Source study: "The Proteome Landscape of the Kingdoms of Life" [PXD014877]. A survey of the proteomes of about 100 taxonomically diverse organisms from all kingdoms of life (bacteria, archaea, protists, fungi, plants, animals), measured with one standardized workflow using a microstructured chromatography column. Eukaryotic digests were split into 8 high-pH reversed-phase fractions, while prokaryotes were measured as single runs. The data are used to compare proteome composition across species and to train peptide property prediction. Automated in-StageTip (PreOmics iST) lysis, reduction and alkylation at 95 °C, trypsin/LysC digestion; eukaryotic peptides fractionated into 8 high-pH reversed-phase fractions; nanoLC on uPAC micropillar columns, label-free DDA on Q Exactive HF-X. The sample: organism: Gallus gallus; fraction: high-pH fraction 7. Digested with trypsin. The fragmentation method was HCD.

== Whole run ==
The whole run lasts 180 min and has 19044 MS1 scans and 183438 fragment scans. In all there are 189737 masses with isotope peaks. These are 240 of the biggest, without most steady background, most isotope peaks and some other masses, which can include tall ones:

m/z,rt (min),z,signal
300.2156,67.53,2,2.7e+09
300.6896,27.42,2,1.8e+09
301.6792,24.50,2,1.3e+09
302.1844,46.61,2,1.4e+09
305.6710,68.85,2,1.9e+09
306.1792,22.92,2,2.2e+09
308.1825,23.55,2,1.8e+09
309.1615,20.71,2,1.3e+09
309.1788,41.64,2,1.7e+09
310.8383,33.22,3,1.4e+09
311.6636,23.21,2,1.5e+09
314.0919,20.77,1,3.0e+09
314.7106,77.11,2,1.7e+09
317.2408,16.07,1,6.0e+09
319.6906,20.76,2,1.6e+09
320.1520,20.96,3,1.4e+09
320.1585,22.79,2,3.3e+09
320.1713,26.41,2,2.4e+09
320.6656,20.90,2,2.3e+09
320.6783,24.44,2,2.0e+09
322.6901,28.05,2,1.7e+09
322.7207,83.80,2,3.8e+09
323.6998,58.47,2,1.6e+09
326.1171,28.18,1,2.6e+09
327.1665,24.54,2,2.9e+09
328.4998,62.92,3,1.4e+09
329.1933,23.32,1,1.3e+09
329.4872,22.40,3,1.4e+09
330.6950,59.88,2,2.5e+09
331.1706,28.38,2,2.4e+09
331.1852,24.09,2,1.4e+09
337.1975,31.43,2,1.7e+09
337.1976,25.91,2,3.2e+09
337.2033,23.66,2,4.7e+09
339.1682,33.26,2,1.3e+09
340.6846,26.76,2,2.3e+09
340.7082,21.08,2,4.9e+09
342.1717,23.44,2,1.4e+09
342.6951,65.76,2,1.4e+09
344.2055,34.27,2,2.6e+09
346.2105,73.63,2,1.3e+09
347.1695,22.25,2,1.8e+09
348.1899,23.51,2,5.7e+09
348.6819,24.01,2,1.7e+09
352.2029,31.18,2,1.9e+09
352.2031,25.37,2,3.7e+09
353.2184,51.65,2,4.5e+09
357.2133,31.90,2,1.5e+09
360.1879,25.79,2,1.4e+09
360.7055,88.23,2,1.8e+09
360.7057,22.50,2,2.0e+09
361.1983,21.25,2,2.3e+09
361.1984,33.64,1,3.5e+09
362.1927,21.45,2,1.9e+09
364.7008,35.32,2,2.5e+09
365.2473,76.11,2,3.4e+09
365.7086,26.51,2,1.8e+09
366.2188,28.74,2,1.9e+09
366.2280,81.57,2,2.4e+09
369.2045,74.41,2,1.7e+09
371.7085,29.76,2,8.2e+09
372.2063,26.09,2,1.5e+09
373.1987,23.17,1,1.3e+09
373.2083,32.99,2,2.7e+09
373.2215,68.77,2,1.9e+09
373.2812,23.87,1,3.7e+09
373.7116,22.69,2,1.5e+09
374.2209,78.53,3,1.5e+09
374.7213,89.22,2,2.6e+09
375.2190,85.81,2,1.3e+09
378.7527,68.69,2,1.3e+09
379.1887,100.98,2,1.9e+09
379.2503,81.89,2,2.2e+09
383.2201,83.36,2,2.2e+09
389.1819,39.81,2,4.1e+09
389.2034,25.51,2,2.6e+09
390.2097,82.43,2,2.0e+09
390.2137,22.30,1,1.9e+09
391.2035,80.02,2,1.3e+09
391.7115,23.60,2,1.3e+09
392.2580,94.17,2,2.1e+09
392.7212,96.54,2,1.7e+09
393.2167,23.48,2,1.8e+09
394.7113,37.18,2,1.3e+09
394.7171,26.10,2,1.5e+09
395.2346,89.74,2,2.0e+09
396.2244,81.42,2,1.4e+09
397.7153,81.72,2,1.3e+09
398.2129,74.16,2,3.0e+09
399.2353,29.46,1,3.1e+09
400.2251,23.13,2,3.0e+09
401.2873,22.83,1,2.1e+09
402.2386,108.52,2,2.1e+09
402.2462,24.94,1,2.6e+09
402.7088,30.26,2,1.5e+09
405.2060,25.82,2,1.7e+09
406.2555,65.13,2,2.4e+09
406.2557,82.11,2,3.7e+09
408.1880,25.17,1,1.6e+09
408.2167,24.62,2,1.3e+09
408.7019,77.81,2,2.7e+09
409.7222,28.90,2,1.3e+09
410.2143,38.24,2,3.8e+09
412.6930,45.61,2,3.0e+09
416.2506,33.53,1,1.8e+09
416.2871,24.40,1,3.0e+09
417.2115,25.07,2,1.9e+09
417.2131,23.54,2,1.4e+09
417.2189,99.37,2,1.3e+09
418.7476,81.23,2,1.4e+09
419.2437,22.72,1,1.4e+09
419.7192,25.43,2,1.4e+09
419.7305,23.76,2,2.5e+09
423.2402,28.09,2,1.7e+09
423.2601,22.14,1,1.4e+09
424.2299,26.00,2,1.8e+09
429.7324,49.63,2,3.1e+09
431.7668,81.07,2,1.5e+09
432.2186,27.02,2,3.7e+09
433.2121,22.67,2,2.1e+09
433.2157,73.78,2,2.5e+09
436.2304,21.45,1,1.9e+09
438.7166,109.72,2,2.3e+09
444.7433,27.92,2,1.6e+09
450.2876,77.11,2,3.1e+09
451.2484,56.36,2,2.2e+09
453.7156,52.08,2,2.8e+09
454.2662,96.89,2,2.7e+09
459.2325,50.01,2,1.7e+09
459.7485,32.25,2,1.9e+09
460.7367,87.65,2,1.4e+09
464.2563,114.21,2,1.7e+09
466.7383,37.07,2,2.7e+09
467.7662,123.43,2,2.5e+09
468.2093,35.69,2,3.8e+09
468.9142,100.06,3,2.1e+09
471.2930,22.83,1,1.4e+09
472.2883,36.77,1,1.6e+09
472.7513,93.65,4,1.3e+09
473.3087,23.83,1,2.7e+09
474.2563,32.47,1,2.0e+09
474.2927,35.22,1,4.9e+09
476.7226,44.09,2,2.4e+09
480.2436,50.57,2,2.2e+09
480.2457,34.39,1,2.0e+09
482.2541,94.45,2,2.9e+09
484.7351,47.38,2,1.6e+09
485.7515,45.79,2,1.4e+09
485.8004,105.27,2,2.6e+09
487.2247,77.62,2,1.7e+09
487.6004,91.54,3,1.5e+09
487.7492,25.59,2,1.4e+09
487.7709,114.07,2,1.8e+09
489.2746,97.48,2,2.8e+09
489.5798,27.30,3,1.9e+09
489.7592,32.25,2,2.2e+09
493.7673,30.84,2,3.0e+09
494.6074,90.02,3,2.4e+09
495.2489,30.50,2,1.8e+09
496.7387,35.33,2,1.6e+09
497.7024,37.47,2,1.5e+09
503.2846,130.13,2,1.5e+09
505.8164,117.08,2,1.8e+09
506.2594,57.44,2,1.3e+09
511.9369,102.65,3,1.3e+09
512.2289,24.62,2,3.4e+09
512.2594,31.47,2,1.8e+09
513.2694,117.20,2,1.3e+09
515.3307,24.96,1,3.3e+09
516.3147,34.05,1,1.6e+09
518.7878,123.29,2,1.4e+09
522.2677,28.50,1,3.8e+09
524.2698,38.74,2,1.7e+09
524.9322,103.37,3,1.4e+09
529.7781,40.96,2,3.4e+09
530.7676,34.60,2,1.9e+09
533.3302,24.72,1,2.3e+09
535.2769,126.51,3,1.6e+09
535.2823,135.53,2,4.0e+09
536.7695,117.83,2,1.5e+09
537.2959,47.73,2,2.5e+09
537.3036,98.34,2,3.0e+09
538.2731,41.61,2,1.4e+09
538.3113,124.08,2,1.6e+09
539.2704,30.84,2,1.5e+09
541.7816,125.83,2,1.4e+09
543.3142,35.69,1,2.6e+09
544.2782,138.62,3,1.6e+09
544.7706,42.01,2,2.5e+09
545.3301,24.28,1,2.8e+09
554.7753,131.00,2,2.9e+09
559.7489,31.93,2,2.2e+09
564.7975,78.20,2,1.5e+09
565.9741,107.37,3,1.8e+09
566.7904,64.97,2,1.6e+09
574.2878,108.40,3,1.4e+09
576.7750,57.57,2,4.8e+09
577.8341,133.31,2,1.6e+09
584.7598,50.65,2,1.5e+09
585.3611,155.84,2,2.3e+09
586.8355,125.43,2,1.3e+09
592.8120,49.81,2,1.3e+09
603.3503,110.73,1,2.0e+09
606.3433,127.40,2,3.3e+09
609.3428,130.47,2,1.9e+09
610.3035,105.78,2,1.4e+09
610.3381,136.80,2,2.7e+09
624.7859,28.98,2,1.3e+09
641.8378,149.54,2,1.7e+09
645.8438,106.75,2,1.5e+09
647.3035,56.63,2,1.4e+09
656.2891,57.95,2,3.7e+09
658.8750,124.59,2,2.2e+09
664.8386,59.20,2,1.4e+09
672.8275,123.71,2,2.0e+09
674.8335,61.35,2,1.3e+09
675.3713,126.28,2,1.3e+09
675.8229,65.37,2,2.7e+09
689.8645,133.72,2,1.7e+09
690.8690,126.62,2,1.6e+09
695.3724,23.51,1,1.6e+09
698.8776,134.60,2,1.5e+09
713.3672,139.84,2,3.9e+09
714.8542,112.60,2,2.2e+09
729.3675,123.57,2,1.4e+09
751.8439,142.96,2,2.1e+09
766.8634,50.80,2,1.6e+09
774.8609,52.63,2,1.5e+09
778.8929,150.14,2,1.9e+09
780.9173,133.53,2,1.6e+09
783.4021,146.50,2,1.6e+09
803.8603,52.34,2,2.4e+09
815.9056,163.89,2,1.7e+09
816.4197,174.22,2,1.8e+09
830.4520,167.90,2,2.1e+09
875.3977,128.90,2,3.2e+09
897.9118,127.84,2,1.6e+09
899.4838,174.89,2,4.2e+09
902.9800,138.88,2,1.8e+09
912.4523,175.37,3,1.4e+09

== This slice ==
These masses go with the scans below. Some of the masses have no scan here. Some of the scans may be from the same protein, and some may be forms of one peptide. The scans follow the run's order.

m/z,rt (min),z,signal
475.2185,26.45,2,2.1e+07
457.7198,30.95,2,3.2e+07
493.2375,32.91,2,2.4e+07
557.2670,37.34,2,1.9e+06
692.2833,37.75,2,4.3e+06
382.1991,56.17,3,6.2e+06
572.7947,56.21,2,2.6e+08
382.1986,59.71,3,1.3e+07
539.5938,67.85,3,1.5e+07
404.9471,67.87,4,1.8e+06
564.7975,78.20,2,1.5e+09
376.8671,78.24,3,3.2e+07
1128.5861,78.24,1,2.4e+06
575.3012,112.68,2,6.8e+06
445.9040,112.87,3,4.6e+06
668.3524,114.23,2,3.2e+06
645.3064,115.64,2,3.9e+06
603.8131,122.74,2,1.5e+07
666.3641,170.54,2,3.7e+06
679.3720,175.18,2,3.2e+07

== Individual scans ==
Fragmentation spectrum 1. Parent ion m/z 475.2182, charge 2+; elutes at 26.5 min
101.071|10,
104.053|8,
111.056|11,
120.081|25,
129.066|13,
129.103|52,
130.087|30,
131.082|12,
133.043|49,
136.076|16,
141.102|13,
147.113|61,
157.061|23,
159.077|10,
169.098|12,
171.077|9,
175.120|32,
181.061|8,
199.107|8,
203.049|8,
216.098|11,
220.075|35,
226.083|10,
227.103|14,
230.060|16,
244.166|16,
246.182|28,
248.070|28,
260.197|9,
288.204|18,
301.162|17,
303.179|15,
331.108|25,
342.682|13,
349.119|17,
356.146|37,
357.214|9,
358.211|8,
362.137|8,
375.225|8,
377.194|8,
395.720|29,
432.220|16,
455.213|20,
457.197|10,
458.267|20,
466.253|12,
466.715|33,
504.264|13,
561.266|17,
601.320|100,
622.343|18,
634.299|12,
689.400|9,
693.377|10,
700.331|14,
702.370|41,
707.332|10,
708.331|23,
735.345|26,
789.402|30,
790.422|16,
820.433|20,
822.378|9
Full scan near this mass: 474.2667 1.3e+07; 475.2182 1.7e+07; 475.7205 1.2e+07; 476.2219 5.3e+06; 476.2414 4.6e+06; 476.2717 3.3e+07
What each peak is: 147.11 is y1 +K, 246.18 is y2 +V, 375.23 is y3 +E, 504.26 is y4 +E, 601.32 is y5 +P, 301.16 is y5(2+), 702.37 is y6 +T, 789.40 is y7 +S, 248.07 is b2 +C(+57.02)S, 349.12 is b3 +T, 129.10 is y1-18, 130.09 is y1-17, 357.21 is y3-18, 342.68 is y6-18(2+), 230.06 is b2-18, 331.11 is b3-18, 133.04 is a1, 220.08 is a2, 199.11 is internal TP, 227.10 is internal PE, 356.15 is internal PEE, 455.21 is internal PEEV, 457.20 is internal TPEE
Matches:
- C(+57.02)STPEEVK: very high
Protein: Destrin (DSTN, P18359)

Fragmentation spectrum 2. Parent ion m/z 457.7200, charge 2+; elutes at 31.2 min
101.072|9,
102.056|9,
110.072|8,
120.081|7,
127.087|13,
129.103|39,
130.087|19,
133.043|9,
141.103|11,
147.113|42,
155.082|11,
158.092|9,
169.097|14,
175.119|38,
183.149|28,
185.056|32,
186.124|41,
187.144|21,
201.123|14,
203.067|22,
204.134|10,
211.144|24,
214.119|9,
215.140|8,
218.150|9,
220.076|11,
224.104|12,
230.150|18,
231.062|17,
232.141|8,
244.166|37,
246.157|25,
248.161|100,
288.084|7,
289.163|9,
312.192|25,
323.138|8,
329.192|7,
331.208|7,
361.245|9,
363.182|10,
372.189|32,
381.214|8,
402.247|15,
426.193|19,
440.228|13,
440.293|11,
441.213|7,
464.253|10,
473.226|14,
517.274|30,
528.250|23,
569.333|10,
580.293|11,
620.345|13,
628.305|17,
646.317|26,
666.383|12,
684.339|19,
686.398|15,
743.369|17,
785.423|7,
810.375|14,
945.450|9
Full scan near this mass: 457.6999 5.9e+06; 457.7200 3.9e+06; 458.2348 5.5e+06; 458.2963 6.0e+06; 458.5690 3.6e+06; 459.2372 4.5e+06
What each peak is: 175.12 is y1 +R, 289.16 is y2 +N, 402.25 is y3 +L, 517.27 is y4 +D, 646.32 is y5 +E, 743.37 is y6 +P, 372.19 is y6(2+), 158.09 is y1-17, 628.31 is y5-18, 363.18 is y6-18(2+), 102.06 is imm(E)
Matches:
- NGPEDLNR: very high
Protein: Destrin (DSTN, P18359)

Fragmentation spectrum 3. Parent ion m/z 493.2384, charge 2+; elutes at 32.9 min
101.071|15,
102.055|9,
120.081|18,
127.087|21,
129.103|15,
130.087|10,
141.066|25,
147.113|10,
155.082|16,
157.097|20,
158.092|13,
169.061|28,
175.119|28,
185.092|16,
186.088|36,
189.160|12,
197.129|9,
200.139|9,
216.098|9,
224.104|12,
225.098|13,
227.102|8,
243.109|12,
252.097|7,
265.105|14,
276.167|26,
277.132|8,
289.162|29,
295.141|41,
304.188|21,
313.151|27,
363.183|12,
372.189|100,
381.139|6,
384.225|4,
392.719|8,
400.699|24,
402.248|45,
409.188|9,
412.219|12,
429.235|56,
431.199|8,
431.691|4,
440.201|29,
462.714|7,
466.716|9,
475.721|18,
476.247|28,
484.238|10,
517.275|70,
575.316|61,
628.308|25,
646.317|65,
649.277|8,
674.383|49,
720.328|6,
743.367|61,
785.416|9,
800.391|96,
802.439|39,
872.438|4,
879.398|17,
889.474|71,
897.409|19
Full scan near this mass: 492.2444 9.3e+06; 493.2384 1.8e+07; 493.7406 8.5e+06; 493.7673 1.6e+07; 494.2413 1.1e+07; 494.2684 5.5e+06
Compared with scan 2, the neutral mass is about 71.04 Da heavier. The peaks in common include that scan's y1, y2, y3, y4, y5, y6 and y6(2+).
What each peak is: 175.12 is y1 +R, 289.16 is y2 +N, 402.25 is y3 +L, 517.28 is y4 +D, 646.32 is y5 +E, 743.37 is y6 +P, 372.19 is y6(2+), 800.39 is y7 +G, 400.70 is y7(2+), 186.09 is b2 +AN, 243.11 is b3 +G, 628.31 is y5-18, 363.18 is y6-18(2+), 897.41 is y8-17, 169.06 is b2-17, 225.10 is b3-18, 158.09 is a2, 484.24 is precursor-18(2+), 127.09 is internal GP-28, 155.08 is internal GP, 227.10 is internal PE, 102.06 is imm(E)
Matches:
- ANGPEDLNR: very high
Protein: Destrin (DSTN, P18359)

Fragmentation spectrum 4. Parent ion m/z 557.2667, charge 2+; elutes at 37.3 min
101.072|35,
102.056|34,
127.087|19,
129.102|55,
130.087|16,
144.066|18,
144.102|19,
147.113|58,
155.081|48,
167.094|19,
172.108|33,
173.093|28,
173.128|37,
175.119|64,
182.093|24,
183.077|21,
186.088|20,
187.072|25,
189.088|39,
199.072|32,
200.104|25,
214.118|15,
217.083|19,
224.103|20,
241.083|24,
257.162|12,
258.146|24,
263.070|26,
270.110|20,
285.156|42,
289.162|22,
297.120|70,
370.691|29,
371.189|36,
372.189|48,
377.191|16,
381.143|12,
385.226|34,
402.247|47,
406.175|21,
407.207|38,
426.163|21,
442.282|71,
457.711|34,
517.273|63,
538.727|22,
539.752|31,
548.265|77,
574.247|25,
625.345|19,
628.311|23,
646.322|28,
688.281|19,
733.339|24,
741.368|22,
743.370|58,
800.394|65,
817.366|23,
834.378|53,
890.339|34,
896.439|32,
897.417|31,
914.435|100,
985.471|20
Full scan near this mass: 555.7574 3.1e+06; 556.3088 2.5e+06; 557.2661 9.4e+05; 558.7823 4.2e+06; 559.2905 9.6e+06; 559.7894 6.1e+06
Against scan 3, the neutral mass is about 128.06 Da heavier. Shared peaks include scan 3's y1, y2, y3, y4, y5, y6, y6(2+) and y7.
What each peak is: 175.12 is y1 +R, 289.16 is y2 +N, 402.25 is y3 +L, 517.27 is y4 +D, 646.32 is y5 +E, 743.37 is y6 +P, 372.19 is y6(2+), 800.39 is y7 +G, 914.44 is y8 +N, 985.47 is y9 +A, 200.10 is b2 +QA, 628.31 is y5-18, 897.42 is y8-17, 182.09 is b2-18, 183.08 is b2-17, 297.12 is b3-17, 101.07 is a1, 172.11 is a2, 548.27 is precursor-18(2+), 127.09 is internal GP-28, 155.08 is internal GP, 186.09 is internal AN, 102.06 is imm(E)
Matches:
- QANGPEDLNR: very high
Protein: Destrin (DSTN, P18359)

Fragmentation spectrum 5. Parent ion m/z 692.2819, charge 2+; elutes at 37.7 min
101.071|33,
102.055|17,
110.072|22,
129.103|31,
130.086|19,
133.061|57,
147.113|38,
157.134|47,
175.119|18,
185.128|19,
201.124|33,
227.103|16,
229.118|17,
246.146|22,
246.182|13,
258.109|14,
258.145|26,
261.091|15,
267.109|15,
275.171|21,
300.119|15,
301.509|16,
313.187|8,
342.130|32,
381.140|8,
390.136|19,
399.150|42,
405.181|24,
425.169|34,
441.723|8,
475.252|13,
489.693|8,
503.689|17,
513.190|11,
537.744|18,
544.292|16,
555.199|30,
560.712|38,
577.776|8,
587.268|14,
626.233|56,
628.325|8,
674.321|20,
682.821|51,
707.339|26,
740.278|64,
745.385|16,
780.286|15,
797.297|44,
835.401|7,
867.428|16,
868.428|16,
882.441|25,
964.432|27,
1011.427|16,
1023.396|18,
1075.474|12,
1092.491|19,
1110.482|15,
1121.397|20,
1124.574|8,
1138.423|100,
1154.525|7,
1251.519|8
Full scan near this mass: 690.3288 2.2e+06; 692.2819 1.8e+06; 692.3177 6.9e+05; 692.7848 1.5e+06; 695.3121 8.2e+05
What each peak is: 133.06 is y1 +N, 246.15 is y2 +L, 587.27 is y5 +PED, 267.11 is b2 +HE, 555.20 is b4 +C(+57.02)Q, 626.23 is b5 +A, 740.28 is b6 +N, 797.30 is b7 +G, 399.15 is b7(2+), 1023.40 is b9 +PE, 1138.42 is b10 +D, 1251.52 is b11 +L, 229.12 is y2-17, 503.69 is b9-17(2+), 1121.40 is b10-17, 560.71 is b10-18(2+), 227.10 is internal PE, 342.13 is internal PED, 101.07 is imm(Q), 102.06 is imm(E), 110.07 is imm(H)
Matches:
- HEC(+57.02)QANGPEDLN: very high
Protein: Destrin (DSTN, P18359)

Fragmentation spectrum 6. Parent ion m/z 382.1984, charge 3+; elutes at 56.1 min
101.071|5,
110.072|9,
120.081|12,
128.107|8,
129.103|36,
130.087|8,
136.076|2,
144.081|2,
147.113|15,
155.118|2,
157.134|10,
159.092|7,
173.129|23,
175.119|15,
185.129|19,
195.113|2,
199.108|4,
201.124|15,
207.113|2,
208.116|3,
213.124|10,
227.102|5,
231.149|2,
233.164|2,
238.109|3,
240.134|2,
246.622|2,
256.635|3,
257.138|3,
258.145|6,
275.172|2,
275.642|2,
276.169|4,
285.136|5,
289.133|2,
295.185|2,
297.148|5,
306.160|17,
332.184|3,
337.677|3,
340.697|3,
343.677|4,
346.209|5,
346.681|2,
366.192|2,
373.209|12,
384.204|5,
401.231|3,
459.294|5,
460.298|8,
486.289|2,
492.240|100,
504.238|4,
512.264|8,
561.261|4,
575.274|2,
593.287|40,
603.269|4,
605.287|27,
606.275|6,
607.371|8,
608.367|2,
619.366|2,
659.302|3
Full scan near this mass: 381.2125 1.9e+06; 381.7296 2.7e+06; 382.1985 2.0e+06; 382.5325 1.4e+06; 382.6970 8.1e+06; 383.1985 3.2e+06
What each peak is: 147.11 is y1 +K, 373.21 is y3 +PE, 486.29 is y4 +L, 285.14 is b2 +HF, 384.20 is b3 +V, 512.26 is b4 +Q, 256.64 is b4(2+), 659.30 is b5 +M(+15.99), 129.10 is y1-18, 130.09 is y1-17, 258.15 is y2-18, 366.19 is b3-18, 257.14 is a2, 101.07 is imm(Q), 110.07 is imm(H), 120.08 is imm(F)
Matches:
- HFVQM(+15.99)LPEK: very high
Protein: a variant or close relative of Destrin (DSTN, P18359)

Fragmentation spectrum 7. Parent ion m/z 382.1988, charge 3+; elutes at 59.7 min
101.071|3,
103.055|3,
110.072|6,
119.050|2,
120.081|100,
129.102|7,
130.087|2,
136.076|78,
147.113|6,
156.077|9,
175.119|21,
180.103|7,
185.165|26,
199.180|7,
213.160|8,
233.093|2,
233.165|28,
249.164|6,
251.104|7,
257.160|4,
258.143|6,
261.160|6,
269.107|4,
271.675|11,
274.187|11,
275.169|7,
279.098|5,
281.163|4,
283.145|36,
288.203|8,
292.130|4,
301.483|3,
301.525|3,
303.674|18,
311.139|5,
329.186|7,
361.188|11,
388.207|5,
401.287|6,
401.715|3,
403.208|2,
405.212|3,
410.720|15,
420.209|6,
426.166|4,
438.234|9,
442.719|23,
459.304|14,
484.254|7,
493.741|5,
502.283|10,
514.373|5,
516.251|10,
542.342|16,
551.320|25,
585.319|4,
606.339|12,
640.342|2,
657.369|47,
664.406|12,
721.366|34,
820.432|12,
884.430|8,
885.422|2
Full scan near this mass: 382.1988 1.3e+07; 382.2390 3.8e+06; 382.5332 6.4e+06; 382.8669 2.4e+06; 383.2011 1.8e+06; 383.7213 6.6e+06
What each peak is: 175.12 is y1 +R, 274.19 is y2 +V, 459.30 is y3 +K(+57.02), 606.34 is y4 +M(+15.99), 303.67 is y4(2+), 721.37 is y5 +D, 361.19 is y5(2+), 884.43 is y6 +Y, 442.72 is y6(2+), 516.25 is y7(2+) +F, 261.16 is b2 +IF, 257.16 is y2-17, 542.34 is y4-64, 271.68 is y4-64(2+), 657.37 is y5-64, 329.19 is y5-64(2+), 820.43 is y6-64, 410.72 is y6-64(2+), 484.25 is y7-64(2+), 233.17 is a2, 251.10 is internal YD-28, 279.10 is internal YD, 283.15 is internal FY-28, 311.14 is internal FY, 426.17 is internal FYD, 120.08 is imm(F), 136.08 is imm(Y)
Matches:
- IFYDM(+15.99)K(+57.02)VR: moderate
Protein: Destrin (DSTN, P18359), if the peptide is right

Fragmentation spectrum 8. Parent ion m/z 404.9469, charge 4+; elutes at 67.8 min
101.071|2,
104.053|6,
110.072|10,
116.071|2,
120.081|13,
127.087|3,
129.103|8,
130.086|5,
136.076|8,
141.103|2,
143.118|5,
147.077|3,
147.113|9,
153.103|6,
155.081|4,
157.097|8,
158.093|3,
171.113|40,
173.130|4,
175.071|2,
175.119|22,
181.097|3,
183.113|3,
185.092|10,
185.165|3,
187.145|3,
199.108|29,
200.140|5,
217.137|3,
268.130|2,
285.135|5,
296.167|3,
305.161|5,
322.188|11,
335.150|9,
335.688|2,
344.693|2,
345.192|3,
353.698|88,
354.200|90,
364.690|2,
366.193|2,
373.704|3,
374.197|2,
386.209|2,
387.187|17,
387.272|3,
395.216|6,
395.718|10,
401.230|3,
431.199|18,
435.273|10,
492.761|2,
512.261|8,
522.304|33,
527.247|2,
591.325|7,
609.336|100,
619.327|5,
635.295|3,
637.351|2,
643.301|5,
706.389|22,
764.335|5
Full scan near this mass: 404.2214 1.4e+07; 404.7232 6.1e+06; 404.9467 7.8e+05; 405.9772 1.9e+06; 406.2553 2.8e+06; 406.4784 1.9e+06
What each peak is: 175.12 is y1 +R, 335.15 is y2 +C(+57.02), 635.30 is y4 +K(+57.02)D, 764.34 is y5 +E, 431.20 is y6(2+) +P, 285.14 is b2 +HF, 512.26 is b4 +VQ, 643.30 is b5 +M, 158.09 is y1-17, 366.19 is b3-18, 101.07 is imm(Q), 104.05 is imm(M), 110.07 is imm(H), 120.08 is imm(F)
Matches:
- HFVQMLPEK(+57.02)DC(+57.02)R: moderate
Protein: a variant or close relative of Destrin (DSTN, P18359), if the peptide is right

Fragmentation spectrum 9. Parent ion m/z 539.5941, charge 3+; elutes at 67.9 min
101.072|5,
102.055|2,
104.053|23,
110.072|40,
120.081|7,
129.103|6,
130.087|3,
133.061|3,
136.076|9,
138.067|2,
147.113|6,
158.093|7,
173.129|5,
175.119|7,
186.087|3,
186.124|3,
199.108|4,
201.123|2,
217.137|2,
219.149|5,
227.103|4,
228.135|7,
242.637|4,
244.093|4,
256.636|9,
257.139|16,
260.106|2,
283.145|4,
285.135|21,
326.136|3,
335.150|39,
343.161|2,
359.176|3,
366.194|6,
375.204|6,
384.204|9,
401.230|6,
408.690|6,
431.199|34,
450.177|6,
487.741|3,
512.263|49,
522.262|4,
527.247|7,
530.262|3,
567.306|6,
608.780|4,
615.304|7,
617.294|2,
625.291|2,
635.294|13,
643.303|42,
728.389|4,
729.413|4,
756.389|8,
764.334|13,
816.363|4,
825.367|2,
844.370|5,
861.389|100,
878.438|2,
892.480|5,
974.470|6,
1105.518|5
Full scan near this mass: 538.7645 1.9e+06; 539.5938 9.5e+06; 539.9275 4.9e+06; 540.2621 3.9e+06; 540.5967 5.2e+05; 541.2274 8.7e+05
Relative to scan 6, this peptide measures about 472.19 Da heavier. Recurring here: that scan's b2, b3, b4 and b4(2+).
What each peak is: 175.12 is y1 +R, 335.15 is y2 +C(+57.02), 450.18 is y3 +D, 635.29 is y4 +K(+57.02), 764.33 is y5 +E, 861.39 is y6 +P, 431.20 is y6(2+), 974.47 is y7 +L, 487.74 is y7(2+), 1105.52 is y8 +M, 617.29 is y9(2+) +Q, 285.14 is b2 +HF, 384.20 is b3 +V, 512.26 is b4 +Q, 256.64 is b4(2+), 643.30 is b5 +M, 756.39 is b6 +L, 158.09 is y1-17, 844.37 is y6-17, 608.78 is y9-17(2+), 366.19 is b3-18, 625.29 is b5-18, 257.14 is a2, 615.30 is a5, 728.39 is a6, 199.11 is internal PE-28, 227.10 is internal PE, 228.14 is internal VQ, 260.11 is internal QM, 359.18 is internal VQM, 375.20 is internal FVQ, 527.25 is internal PEK(+57.02)D, 101.07 is imm(Q), 102.06 is imm(E), 104.05 is imm(M), 110.07 is imm(H), 120.08 is imm(F)
Matches:
- HFVQMLPEK(+57.02)DC(+57.02)R: high
Protein: a variant or close relative of Destrin (DSTN, P18359)

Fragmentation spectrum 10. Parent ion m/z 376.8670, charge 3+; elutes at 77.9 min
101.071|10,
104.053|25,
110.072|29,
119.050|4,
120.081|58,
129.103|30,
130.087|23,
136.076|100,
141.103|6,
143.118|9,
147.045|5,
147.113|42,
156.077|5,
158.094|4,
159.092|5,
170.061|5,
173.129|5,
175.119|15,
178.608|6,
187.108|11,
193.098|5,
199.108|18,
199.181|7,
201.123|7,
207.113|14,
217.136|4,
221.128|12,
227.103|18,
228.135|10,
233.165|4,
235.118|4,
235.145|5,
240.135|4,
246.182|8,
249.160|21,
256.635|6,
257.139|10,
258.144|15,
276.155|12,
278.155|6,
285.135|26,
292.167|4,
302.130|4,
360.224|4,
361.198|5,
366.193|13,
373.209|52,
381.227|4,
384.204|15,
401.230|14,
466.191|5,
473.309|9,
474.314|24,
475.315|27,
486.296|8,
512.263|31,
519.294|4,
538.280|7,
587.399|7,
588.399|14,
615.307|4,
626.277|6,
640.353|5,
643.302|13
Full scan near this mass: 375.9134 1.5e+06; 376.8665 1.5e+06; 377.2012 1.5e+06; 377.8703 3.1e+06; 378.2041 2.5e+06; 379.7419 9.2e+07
Relative to scan 6, the neutral mass is about 15.99 Da lighter. The peaks in common include that scan's b2, b3, b4, b4(2+), y1, y3 and y4. Moved by the same mass: that scan's b5 to 643.30.
What each peak is: 147.11 is y1 +K, 276.16 is y2 +E, 373.21 is y3 +P, 187.11 is y3(2+), 486.30 is y4 +L, 285.14 is b2 +HF, 384.20 is b3 +V, 512.26 is b4 +Q, 256.64 is b4(2+), 643.30 is b5 +M, 129.10 is y1-18, 130.09 is y1-17, 258.14 is y2-18, 366.19 is b3-18, 626.28 is b5-17, 257.14 is a2, 615.31 is a5, 199.11 is internal PE-28, 227.10 is internal PE, 228.14 is internal VQ, 101.07 is imm(Q), 104.05 is imm(M), 110.07 is imm(H), 120.08 is imm(F)
Matches:
- HFVQMLPEK: very high
Protein: a variant or close relative of Destrin (DSTN, P18359)

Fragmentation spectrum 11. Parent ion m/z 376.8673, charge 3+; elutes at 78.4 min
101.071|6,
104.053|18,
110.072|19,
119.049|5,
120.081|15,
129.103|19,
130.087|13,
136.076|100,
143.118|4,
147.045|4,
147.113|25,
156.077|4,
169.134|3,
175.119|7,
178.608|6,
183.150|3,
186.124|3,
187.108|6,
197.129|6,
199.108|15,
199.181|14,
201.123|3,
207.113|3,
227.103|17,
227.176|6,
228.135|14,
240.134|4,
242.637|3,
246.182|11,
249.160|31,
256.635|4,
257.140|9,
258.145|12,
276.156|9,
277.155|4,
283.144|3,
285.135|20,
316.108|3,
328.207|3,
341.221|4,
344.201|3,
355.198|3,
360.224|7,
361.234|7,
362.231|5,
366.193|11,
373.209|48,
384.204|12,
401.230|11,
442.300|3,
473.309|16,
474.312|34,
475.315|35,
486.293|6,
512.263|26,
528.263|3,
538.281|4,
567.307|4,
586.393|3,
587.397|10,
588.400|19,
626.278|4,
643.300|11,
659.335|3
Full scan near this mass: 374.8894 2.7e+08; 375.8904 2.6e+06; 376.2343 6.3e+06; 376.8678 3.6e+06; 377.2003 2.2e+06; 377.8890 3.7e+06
The same precursor as scan 10. Recurring here: that scan's b4, b4(2+), b5, y1, y2, y3, y3(2+) and y4.
What each peak is: 147.11 is y1 +K, 276.16 is y2 +E, 373.21 is y3 +P, 187.11 is y3(2+), 486.29 is y4 +L, 285.14 is b2 +HF, 384.20 is b3 +V, 512.26 is b4 +Q, 256.64 is b4(2+), 643.30 is b5 +M, 129.10 is y1-18, 130.09 is y1-17, 258.15 is y2-18, 355.20 is y3-18, 366.19 is b3-18, 626.28 is b5-17, 257.14 is a2, 101.07 is imm(Q), 104.05 is imm(M), 110.07 is imm(H), 120.08 is imm(F)
Matches:
- HFVQMLPEK: very high
Protein: a variant or close relative of Destrin (DSTN, P18359)

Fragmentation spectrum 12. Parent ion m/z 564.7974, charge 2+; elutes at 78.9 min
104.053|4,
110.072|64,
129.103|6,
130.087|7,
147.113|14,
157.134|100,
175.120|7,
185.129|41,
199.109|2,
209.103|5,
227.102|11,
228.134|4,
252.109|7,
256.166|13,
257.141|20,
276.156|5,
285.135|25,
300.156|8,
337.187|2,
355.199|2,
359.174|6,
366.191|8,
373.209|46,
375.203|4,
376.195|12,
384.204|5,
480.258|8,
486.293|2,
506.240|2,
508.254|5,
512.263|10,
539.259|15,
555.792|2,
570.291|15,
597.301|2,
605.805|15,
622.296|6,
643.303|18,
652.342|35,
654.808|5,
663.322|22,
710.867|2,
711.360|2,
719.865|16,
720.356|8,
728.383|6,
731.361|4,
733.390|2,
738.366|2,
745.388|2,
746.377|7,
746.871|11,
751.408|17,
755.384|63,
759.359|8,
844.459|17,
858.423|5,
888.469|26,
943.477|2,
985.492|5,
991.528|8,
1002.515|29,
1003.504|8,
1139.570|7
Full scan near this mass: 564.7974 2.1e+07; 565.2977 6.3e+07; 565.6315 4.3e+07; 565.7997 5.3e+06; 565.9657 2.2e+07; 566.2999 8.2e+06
The same neutral mass as scan 11, at another charge and at about the same time. Shared peaks include that scan's b2, b3, b4, b5, y1, y2, y3 and y4.
What each peak is: 147.11 is y1 +K, 276.16 is y2 +E, 373.21 is y3 +P, 486.29 is y4 +L, 745.39 is y6 +QM, 844.46 is y7 +V, 991.53 is y8 +F, 285.14 is b2 +HF, 384.20 is b3 +V, 512.26 is b4 +Q, 643.30 is b5 +M, 129.10 is y1-18, 130.09 is y1-17, 355.20 is y3-18, 366.19 is b3-18, 257.14 is a2, 555.79 is precursor-18(2+), 359.17 is internal VQM, 375.20 is internal FVQ, 104.05 is imm(M), 110.07 is imm(H)
Matches:
- HFVQMLPEK: very high
Protein: a variant or close relative of Destrin (DSTN, P18359)

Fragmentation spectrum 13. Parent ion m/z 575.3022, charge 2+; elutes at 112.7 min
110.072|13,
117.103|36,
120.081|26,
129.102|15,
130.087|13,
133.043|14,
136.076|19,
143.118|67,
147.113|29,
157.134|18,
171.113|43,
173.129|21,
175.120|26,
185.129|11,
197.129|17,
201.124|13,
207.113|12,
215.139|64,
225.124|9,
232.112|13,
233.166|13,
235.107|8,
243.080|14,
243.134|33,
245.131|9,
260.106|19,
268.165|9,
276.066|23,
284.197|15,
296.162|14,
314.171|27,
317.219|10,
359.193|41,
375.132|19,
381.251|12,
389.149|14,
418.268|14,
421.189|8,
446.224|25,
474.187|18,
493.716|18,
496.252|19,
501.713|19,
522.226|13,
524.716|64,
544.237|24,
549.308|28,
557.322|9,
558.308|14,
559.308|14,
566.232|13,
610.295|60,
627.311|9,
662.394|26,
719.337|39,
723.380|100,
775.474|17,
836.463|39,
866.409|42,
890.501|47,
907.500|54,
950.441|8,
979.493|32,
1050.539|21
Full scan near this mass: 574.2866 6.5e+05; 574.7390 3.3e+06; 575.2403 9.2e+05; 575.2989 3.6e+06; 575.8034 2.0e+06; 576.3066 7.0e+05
What each peak is: 147.11 is y1 +K, 359.19 is y3 +PD, 446.22 is y4 +S, 559.31 is y5 +L, 719.34 is y6 +C(+57.02), 866.41 is y7 +F, 979.49 is y8 +I, 171.11 is b2 +AV, 284.20 is b3 +I, 129.10 is y1-18, 130.09 is y1-17, 143.12 is a2, 421.19 is internal IFC(+57.02), 120.08 is imm(F), 133.04 is imm(C(cam))
Matches:
- AVIFC(+57.02)LSPDK: very high
Protein: Destrin (DSTN, P18359)

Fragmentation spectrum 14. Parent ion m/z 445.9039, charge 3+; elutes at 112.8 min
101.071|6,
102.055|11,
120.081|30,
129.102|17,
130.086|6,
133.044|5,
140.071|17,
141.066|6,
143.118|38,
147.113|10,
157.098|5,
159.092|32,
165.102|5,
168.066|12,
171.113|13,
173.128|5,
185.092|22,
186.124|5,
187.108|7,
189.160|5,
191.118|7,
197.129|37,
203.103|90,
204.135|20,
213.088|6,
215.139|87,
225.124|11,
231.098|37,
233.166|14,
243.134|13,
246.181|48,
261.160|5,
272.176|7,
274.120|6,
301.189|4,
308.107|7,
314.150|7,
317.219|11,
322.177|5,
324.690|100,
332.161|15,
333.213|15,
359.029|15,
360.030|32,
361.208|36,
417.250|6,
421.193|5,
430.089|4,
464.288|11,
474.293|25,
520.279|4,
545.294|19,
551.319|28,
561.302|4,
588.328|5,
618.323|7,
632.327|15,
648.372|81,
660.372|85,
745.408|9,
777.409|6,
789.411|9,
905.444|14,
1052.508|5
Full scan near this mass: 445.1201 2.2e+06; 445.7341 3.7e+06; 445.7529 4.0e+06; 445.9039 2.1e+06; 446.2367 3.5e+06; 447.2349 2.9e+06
What each peak is: 147.11 is y1 +K, 333.21 is y2 +K(+58.01), 545.29 is y4 +PD, 632.33 is y5 +S, 745.41 is y6 +L, 905.44 is y7 +C(+57.02), 1052.51 is y8 +F, 171.11 is b2 +AV, 129.10 is y1-18, 130.09 is y1-17, 143.12 is a2, 120.08 is imm(F), 133.04 is imm(C(cam))
Matches:
- AVIFC(+57.02)LSPDK(+58.01)K: low
Protein: Destrin (DSTN, P18359), if the peptide is right

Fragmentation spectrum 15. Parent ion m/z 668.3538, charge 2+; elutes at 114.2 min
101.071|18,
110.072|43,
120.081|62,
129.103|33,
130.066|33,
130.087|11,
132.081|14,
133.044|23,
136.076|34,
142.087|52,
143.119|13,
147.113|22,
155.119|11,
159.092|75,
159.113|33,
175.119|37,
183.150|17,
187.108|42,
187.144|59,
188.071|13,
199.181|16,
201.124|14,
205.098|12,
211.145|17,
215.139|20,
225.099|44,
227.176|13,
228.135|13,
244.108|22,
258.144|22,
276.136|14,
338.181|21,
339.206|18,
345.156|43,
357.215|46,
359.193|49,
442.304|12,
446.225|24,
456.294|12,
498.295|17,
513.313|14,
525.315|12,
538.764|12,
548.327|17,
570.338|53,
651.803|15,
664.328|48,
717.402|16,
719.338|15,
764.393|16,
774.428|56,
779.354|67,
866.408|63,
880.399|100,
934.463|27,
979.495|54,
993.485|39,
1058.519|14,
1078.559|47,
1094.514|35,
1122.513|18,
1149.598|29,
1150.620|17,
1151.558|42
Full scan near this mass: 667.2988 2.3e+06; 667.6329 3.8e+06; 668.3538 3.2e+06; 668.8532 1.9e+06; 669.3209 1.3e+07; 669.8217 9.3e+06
Against scan 13, the neutral mass is about 186.10 Da heavier. The peaks in common include that scan's y1, y3, y4, y6, y7 and y8. Moved by the same mass: that scan's b2 to 357.22 (b3 here).
What each peak is: 147.11 is y1 +K, 359.19 is y3 +PD, 446.23 is y4 +S, 719.34 is y6 +C(+57.02)L, 866.41 is y7 +F, 979.50 is y8 +I, 1078.56 is y9 +V, 1149.60 is y10 +A, 258.14 is b2 +K(+58.01)A, 357.22 is b3 +V, 129.10 is y1-18, 130.09 is y1-17, 339.21 is b3-18, 159.11 is a1, 120.08 is imm(F), 133.04 is imm(C(cam))
Matches:
- K(+58.01)AVIFC(+57.02)LSPDK: moderate
Protein: Destrin (DSTN, P18359), if the peptide is right

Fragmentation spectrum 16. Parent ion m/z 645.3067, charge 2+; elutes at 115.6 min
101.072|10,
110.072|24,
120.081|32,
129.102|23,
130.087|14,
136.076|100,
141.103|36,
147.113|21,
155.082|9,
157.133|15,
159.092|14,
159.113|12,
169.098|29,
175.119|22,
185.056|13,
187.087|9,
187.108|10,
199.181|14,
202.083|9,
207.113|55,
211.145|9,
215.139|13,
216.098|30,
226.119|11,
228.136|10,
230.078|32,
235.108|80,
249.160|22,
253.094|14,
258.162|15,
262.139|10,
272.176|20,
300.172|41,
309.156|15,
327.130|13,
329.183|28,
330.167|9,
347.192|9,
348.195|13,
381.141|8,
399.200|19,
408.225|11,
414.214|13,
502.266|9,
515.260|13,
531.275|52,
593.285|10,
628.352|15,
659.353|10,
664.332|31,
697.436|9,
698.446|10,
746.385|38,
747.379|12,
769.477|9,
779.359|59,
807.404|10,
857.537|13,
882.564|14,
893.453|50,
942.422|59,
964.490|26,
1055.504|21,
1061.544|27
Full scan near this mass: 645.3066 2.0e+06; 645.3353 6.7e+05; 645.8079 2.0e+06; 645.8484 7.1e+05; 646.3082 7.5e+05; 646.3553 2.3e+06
What each peak is: 147.11 is y1 +K, 664.33 is y6, 779.36 is y7 +D, 942.42 is y8 +Y, 1055.50 is y9 +L, 235.11 is b2 +YA, 348.20 is b3 +L, 129.10 is y1-18, 130.09 is y1-17, 207.11 is a2, 120.08 is imm(F), 136.08 is imm(Y)
Matches:
- YALYDASFET(-18.01)K: very low
- YALYDAS(-18.01)FETK: very low
- YALYDASFE(-18.01)TK: very low
Protein: Destrin (DSTN, P18359)

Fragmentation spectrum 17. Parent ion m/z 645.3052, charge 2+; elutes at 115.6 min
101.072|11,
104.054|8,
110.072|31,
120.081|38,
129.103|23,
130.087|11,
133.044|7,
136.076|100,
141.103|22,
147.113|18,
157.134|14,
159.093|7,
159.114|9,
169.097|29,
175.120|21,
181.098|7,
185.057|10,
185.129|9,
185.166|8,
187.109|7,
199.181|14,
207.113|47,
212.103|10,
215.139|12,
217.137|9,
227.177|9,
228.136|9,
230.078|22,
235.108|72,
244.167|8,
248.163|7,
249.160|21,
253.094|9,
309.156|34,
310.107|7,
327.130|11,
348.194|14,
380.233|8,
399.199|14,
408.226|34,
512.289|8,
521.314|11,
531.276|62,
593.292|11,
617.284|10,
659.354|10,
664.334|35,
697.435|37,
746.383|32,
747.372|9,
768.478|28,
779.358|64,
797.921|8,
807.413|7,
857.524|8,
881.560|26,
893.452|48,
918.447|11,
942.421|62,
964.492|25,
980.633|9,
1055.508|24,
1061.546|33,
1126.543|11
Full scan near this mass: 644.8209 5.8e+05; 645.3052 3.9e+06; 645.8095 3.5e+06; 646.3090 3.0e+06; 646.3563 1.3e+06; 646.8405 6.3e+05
What each peak is: 147.11 is y1 +K, 248.16 is y2 +T, 593.29 is y5 +S(-18.01)FE, 664.33 is y6 +A, 779.36 is y7 +D, 942.42 is y8 +Y, 1055.51 is y9 +L, 1126.54 is y10 +A, 235.11 is b2 +YA, 348.19 is b3 +L, 129.10 is y1-18, 130.09 is y1-17, 207.11 is a2, 120.08 is imm(F), 136.08 is imm(Y)
Matches:
- YALYDAS(-18.01)FETK: low
- YALYDASFE(-18.01)TK: very low
Protein: Destrin (DSTN, P18359)

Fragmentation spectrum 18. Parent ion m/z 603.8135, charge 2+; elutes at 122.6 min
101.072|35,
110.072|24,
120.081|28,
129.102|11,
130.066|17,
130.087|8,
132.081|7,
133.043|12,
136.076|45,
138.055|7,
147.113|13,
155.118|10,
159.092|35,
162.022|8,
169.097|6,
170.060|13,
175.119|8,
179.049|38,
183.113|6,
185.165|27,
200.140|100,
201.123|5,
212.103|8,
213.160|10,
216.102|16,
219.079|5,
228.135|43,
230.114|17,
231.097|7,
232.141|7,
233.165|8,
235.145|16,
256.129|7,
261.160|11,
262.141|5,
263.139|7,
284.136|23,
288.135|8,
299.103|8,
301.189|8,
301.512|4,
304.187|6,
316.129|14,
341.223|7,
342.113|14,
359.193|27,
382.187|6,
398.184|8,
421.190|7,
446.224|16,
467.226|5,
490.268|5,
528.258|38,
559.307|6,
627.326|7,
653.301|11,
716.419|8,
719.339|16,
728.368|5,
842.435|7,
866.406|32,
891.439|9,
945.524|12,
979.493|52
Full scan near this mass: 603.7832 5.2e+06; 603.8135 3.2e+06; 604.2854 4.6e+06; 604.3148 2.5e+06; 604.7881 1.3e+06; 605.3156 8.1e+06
Compared with scan 13, the neutral mass is about 57.02 Da heavier. Shared peaks include scan 13's y1, y3, y4, y5, y6, y7 and y8. Shifted by that mass: scan 13's b2 to 228.14, b3 to 341.22.
What each peak is: 147.11 is y1 +K, 262.14 is y2 +D, 359.19 is y3 +P, 446.22 is y4 +S, 559.31 is y5 +L, 719.34 is y6 +C(+57.02), 866.41 is y7 +F, 979.49 is y8 +I, 228.14 is b2 +(+57.02)-AV, 341.22 is b3 +I, 129.10 is y1-18, 130.09 is y1-17, 101.07 is a1, 200.14 is a2, 421.19 is internal IFC(+57.02), 120.08 is imm(F), 133.04 is imm(C(cam))
Matches:
- (+57.02)-AVIFC(+57.02)LSPDK: moderate
Protein: Destrin (DSTN, P18359), if the peptide is right

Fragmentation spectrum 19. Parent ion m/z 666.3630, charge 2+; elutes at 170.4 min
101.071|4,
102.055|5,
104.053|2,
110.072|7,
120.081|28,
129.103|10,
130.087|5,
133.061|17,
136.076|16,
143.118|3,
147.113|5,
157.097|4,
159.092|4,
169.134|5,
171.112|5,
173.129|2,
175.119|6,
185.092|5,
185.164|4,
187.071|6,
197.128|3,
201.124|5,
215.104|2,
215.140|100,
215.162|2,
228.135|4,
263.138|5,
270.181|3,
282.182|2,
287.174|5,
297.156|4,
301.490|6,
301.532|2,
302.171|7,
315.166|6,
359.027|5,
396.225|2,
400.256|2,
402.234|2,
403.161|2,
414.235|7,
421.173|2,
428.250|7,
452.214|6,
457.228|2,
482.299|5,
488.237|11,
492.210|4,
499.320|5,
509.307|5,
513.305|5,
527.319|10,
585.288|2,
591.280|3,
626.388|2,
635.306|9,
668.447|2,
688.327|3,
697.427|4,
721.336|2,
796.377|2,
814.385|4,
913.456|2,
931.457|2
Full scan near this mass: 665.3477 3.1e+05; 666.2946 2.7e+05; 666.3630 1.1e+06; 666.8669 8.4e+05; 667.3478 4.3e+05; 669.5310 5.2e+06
What each peak is: 215.14 is y2 +PV, 302.17 is y3 +S, 488.24 is y5 +EG, 635.31 is y6 +F, 171.11 is b2 +LG, 228.14 is b3 +G, 315.17 is b4 +S, 428.25 is b5 +L, 527.32 is b6 +V, 626.39 is b7 +V, 697.43 is b8 +A, 197.13 is y2-18, 688.33 is y7-18, 297.16 is b4-18, 509.31 is b6-18, 143.12 is a2, 287.17 is a4, 400.26 is a5, 157.10 is internal SP-28, 173.13 is internal SL-28, 185.09 is internal SP, 187.07 is internal EG, 201.12 is internal SL, 270.18 is internal VVA, 421.17 is internal FEGS, 102.06 is imm(E), 120.08 is imm(F)
Matches:
- LGGSLVVAFEGSPV: very high
Protein: Destrin (DSTN, P18359)

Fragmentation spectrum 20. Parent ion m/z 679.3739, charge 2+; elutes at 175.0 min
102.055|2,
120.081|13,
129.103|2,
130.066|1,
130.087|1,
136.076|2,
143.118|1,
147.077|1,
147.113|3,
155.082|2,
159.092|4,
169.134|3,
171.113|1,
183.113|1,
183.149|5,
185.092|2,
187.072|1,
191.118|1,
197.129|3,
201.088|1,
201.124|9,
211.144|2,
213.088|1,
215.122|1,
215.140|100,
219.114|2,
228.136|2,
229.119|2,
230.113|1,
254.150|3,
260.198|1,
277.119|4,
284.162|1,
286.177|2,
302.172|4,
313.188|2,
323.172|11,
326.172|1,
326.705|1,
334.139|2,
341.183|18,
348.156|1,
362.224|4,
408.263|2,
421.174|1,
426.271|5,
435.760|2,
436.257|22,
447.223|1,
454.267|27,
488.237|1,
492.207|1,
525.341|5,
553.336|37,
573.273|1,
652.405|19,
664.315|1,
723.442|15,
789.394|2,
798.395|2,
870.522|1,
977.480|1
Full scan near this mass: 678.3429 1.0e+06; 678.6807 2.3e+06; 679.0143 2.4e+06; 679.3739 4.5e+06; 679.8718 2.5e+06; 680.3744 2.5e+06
Against scan 19, the neutral mass is about 26.02 Da heavier. The peaks in common include scan 19's y2, y3 and y5. Moved by the same mass: scan 19's b2 to 197.13, b3 to 254.15, b4 to 341.18, b5 to 454.27, b6 to 553.34.
What each peak is: 215.14 is y2 +PV, 302.17 is y3 +S, 488.24 is y5 +EG, 197.13 is b2 +(+26.02)-LG, 254.15 is b3 +G, 341.18 is b4 +S, 454.27 is b5 +L, 553.34 is b6 +V, 652.41 is b7 +V, 723.44 is b8 +A, 284.16 is y3-18, 323.17 is b4-18, 436.26 is b5-18, 169.13 is a2, 313.19 is a4, 426.27 is a5, 525.34 is a6, 143.12 is internal VA-28, 171.11 is internal VA, 183.11 is internal SL-18, 185.09 is internal SP, 187.07 is internal EG, 191.12 is internal AF-28, 201.12 is internal SL, 219.11 is internal AF, 277.12 is internal FE, 334.14 is internal FEG, 348.16 is internal AFE, 421.17 is internal FEGS, 447.22 is internal VAFE, 102.06 is imm(E), 120.08 is imm(F)
Matches:
- (+26.02)-LGGSLVVAFEGSPV: high
Protein: Destrin (DSTN, P18359)

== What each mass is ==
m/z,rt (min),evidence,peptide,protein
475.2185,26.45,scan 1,C(+57.02)STPEEVK,DSTN
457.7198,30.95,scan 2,NGPEDLNR,DSTN
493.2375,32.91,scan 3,ANGPEDLNR,DSTN
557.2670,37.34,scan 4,QANGPEDLNR,DSTN
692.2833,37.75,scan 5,HEC(+57.02)QANGPEDLN,DSTN
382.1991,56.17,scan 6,HFVQM(+15.99)LPEK,a variant or close relative of DSTN
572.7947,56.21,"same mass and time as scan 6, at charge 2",HFVQM(+15.99)LPEK,a variant or close relative of DSTN
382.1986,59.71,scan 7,IFYDM(+15.99)K(+57.02)VR (uncertain),"DSTN, if the peptide is right"
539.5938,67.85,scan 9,HFVQMLPEK(+57.02)DC(+57.02)R,a variant or close relative of DSTN
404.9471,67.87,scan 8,HFVQMLPEK(+57.02)DC(+57.02)R (uncertain),"a variant or close relative of DSTN, if the peptide is right"
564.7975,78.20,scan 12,HFVQMLPEK,a variant or close relative of DSTN
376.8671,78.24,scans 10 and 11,HFVQMLPEK,a variant or close relative of DSTN
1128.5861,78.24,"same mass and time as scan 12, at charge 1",HFVQMLPEK,a variant or close relative of DSTN
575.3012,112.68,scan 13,AVIFC(+57.02)LSPDK,DSTN
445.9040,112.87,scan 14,AVIFC(+57.02)LSPDK(+58.01)K (only a guess),"DSTN, if the peptide is right"
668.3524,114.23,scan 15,K(+58.01)AVIFC(+57.02)LSPDK (uncertain),"DSTN, if the peptide is right"
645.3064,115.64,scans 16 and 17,YALYDAS(-18.01)FETK (site uncertain),DSTN
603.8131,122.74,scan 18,(+57.02)-AVIFC(+57.02)LSPDK (uncertain),"DSTN, if the peptide is right"
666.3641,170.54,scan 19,LGGSLVVAFEGSPV,DSTN
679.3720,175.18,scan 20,(+26.02)-LGGSLVVAFEGSPV,DSTN

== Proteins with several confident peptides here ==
- Scans 1, 2, 3, 4, 5, 6, 9, 10, 11, 12, 13, 16, 17, 19 and 20: 10 peptides of Destrin (DSTN, P18359) or of its close relatives. Scans 7, 8, 14, 15 and 18 may belong here too.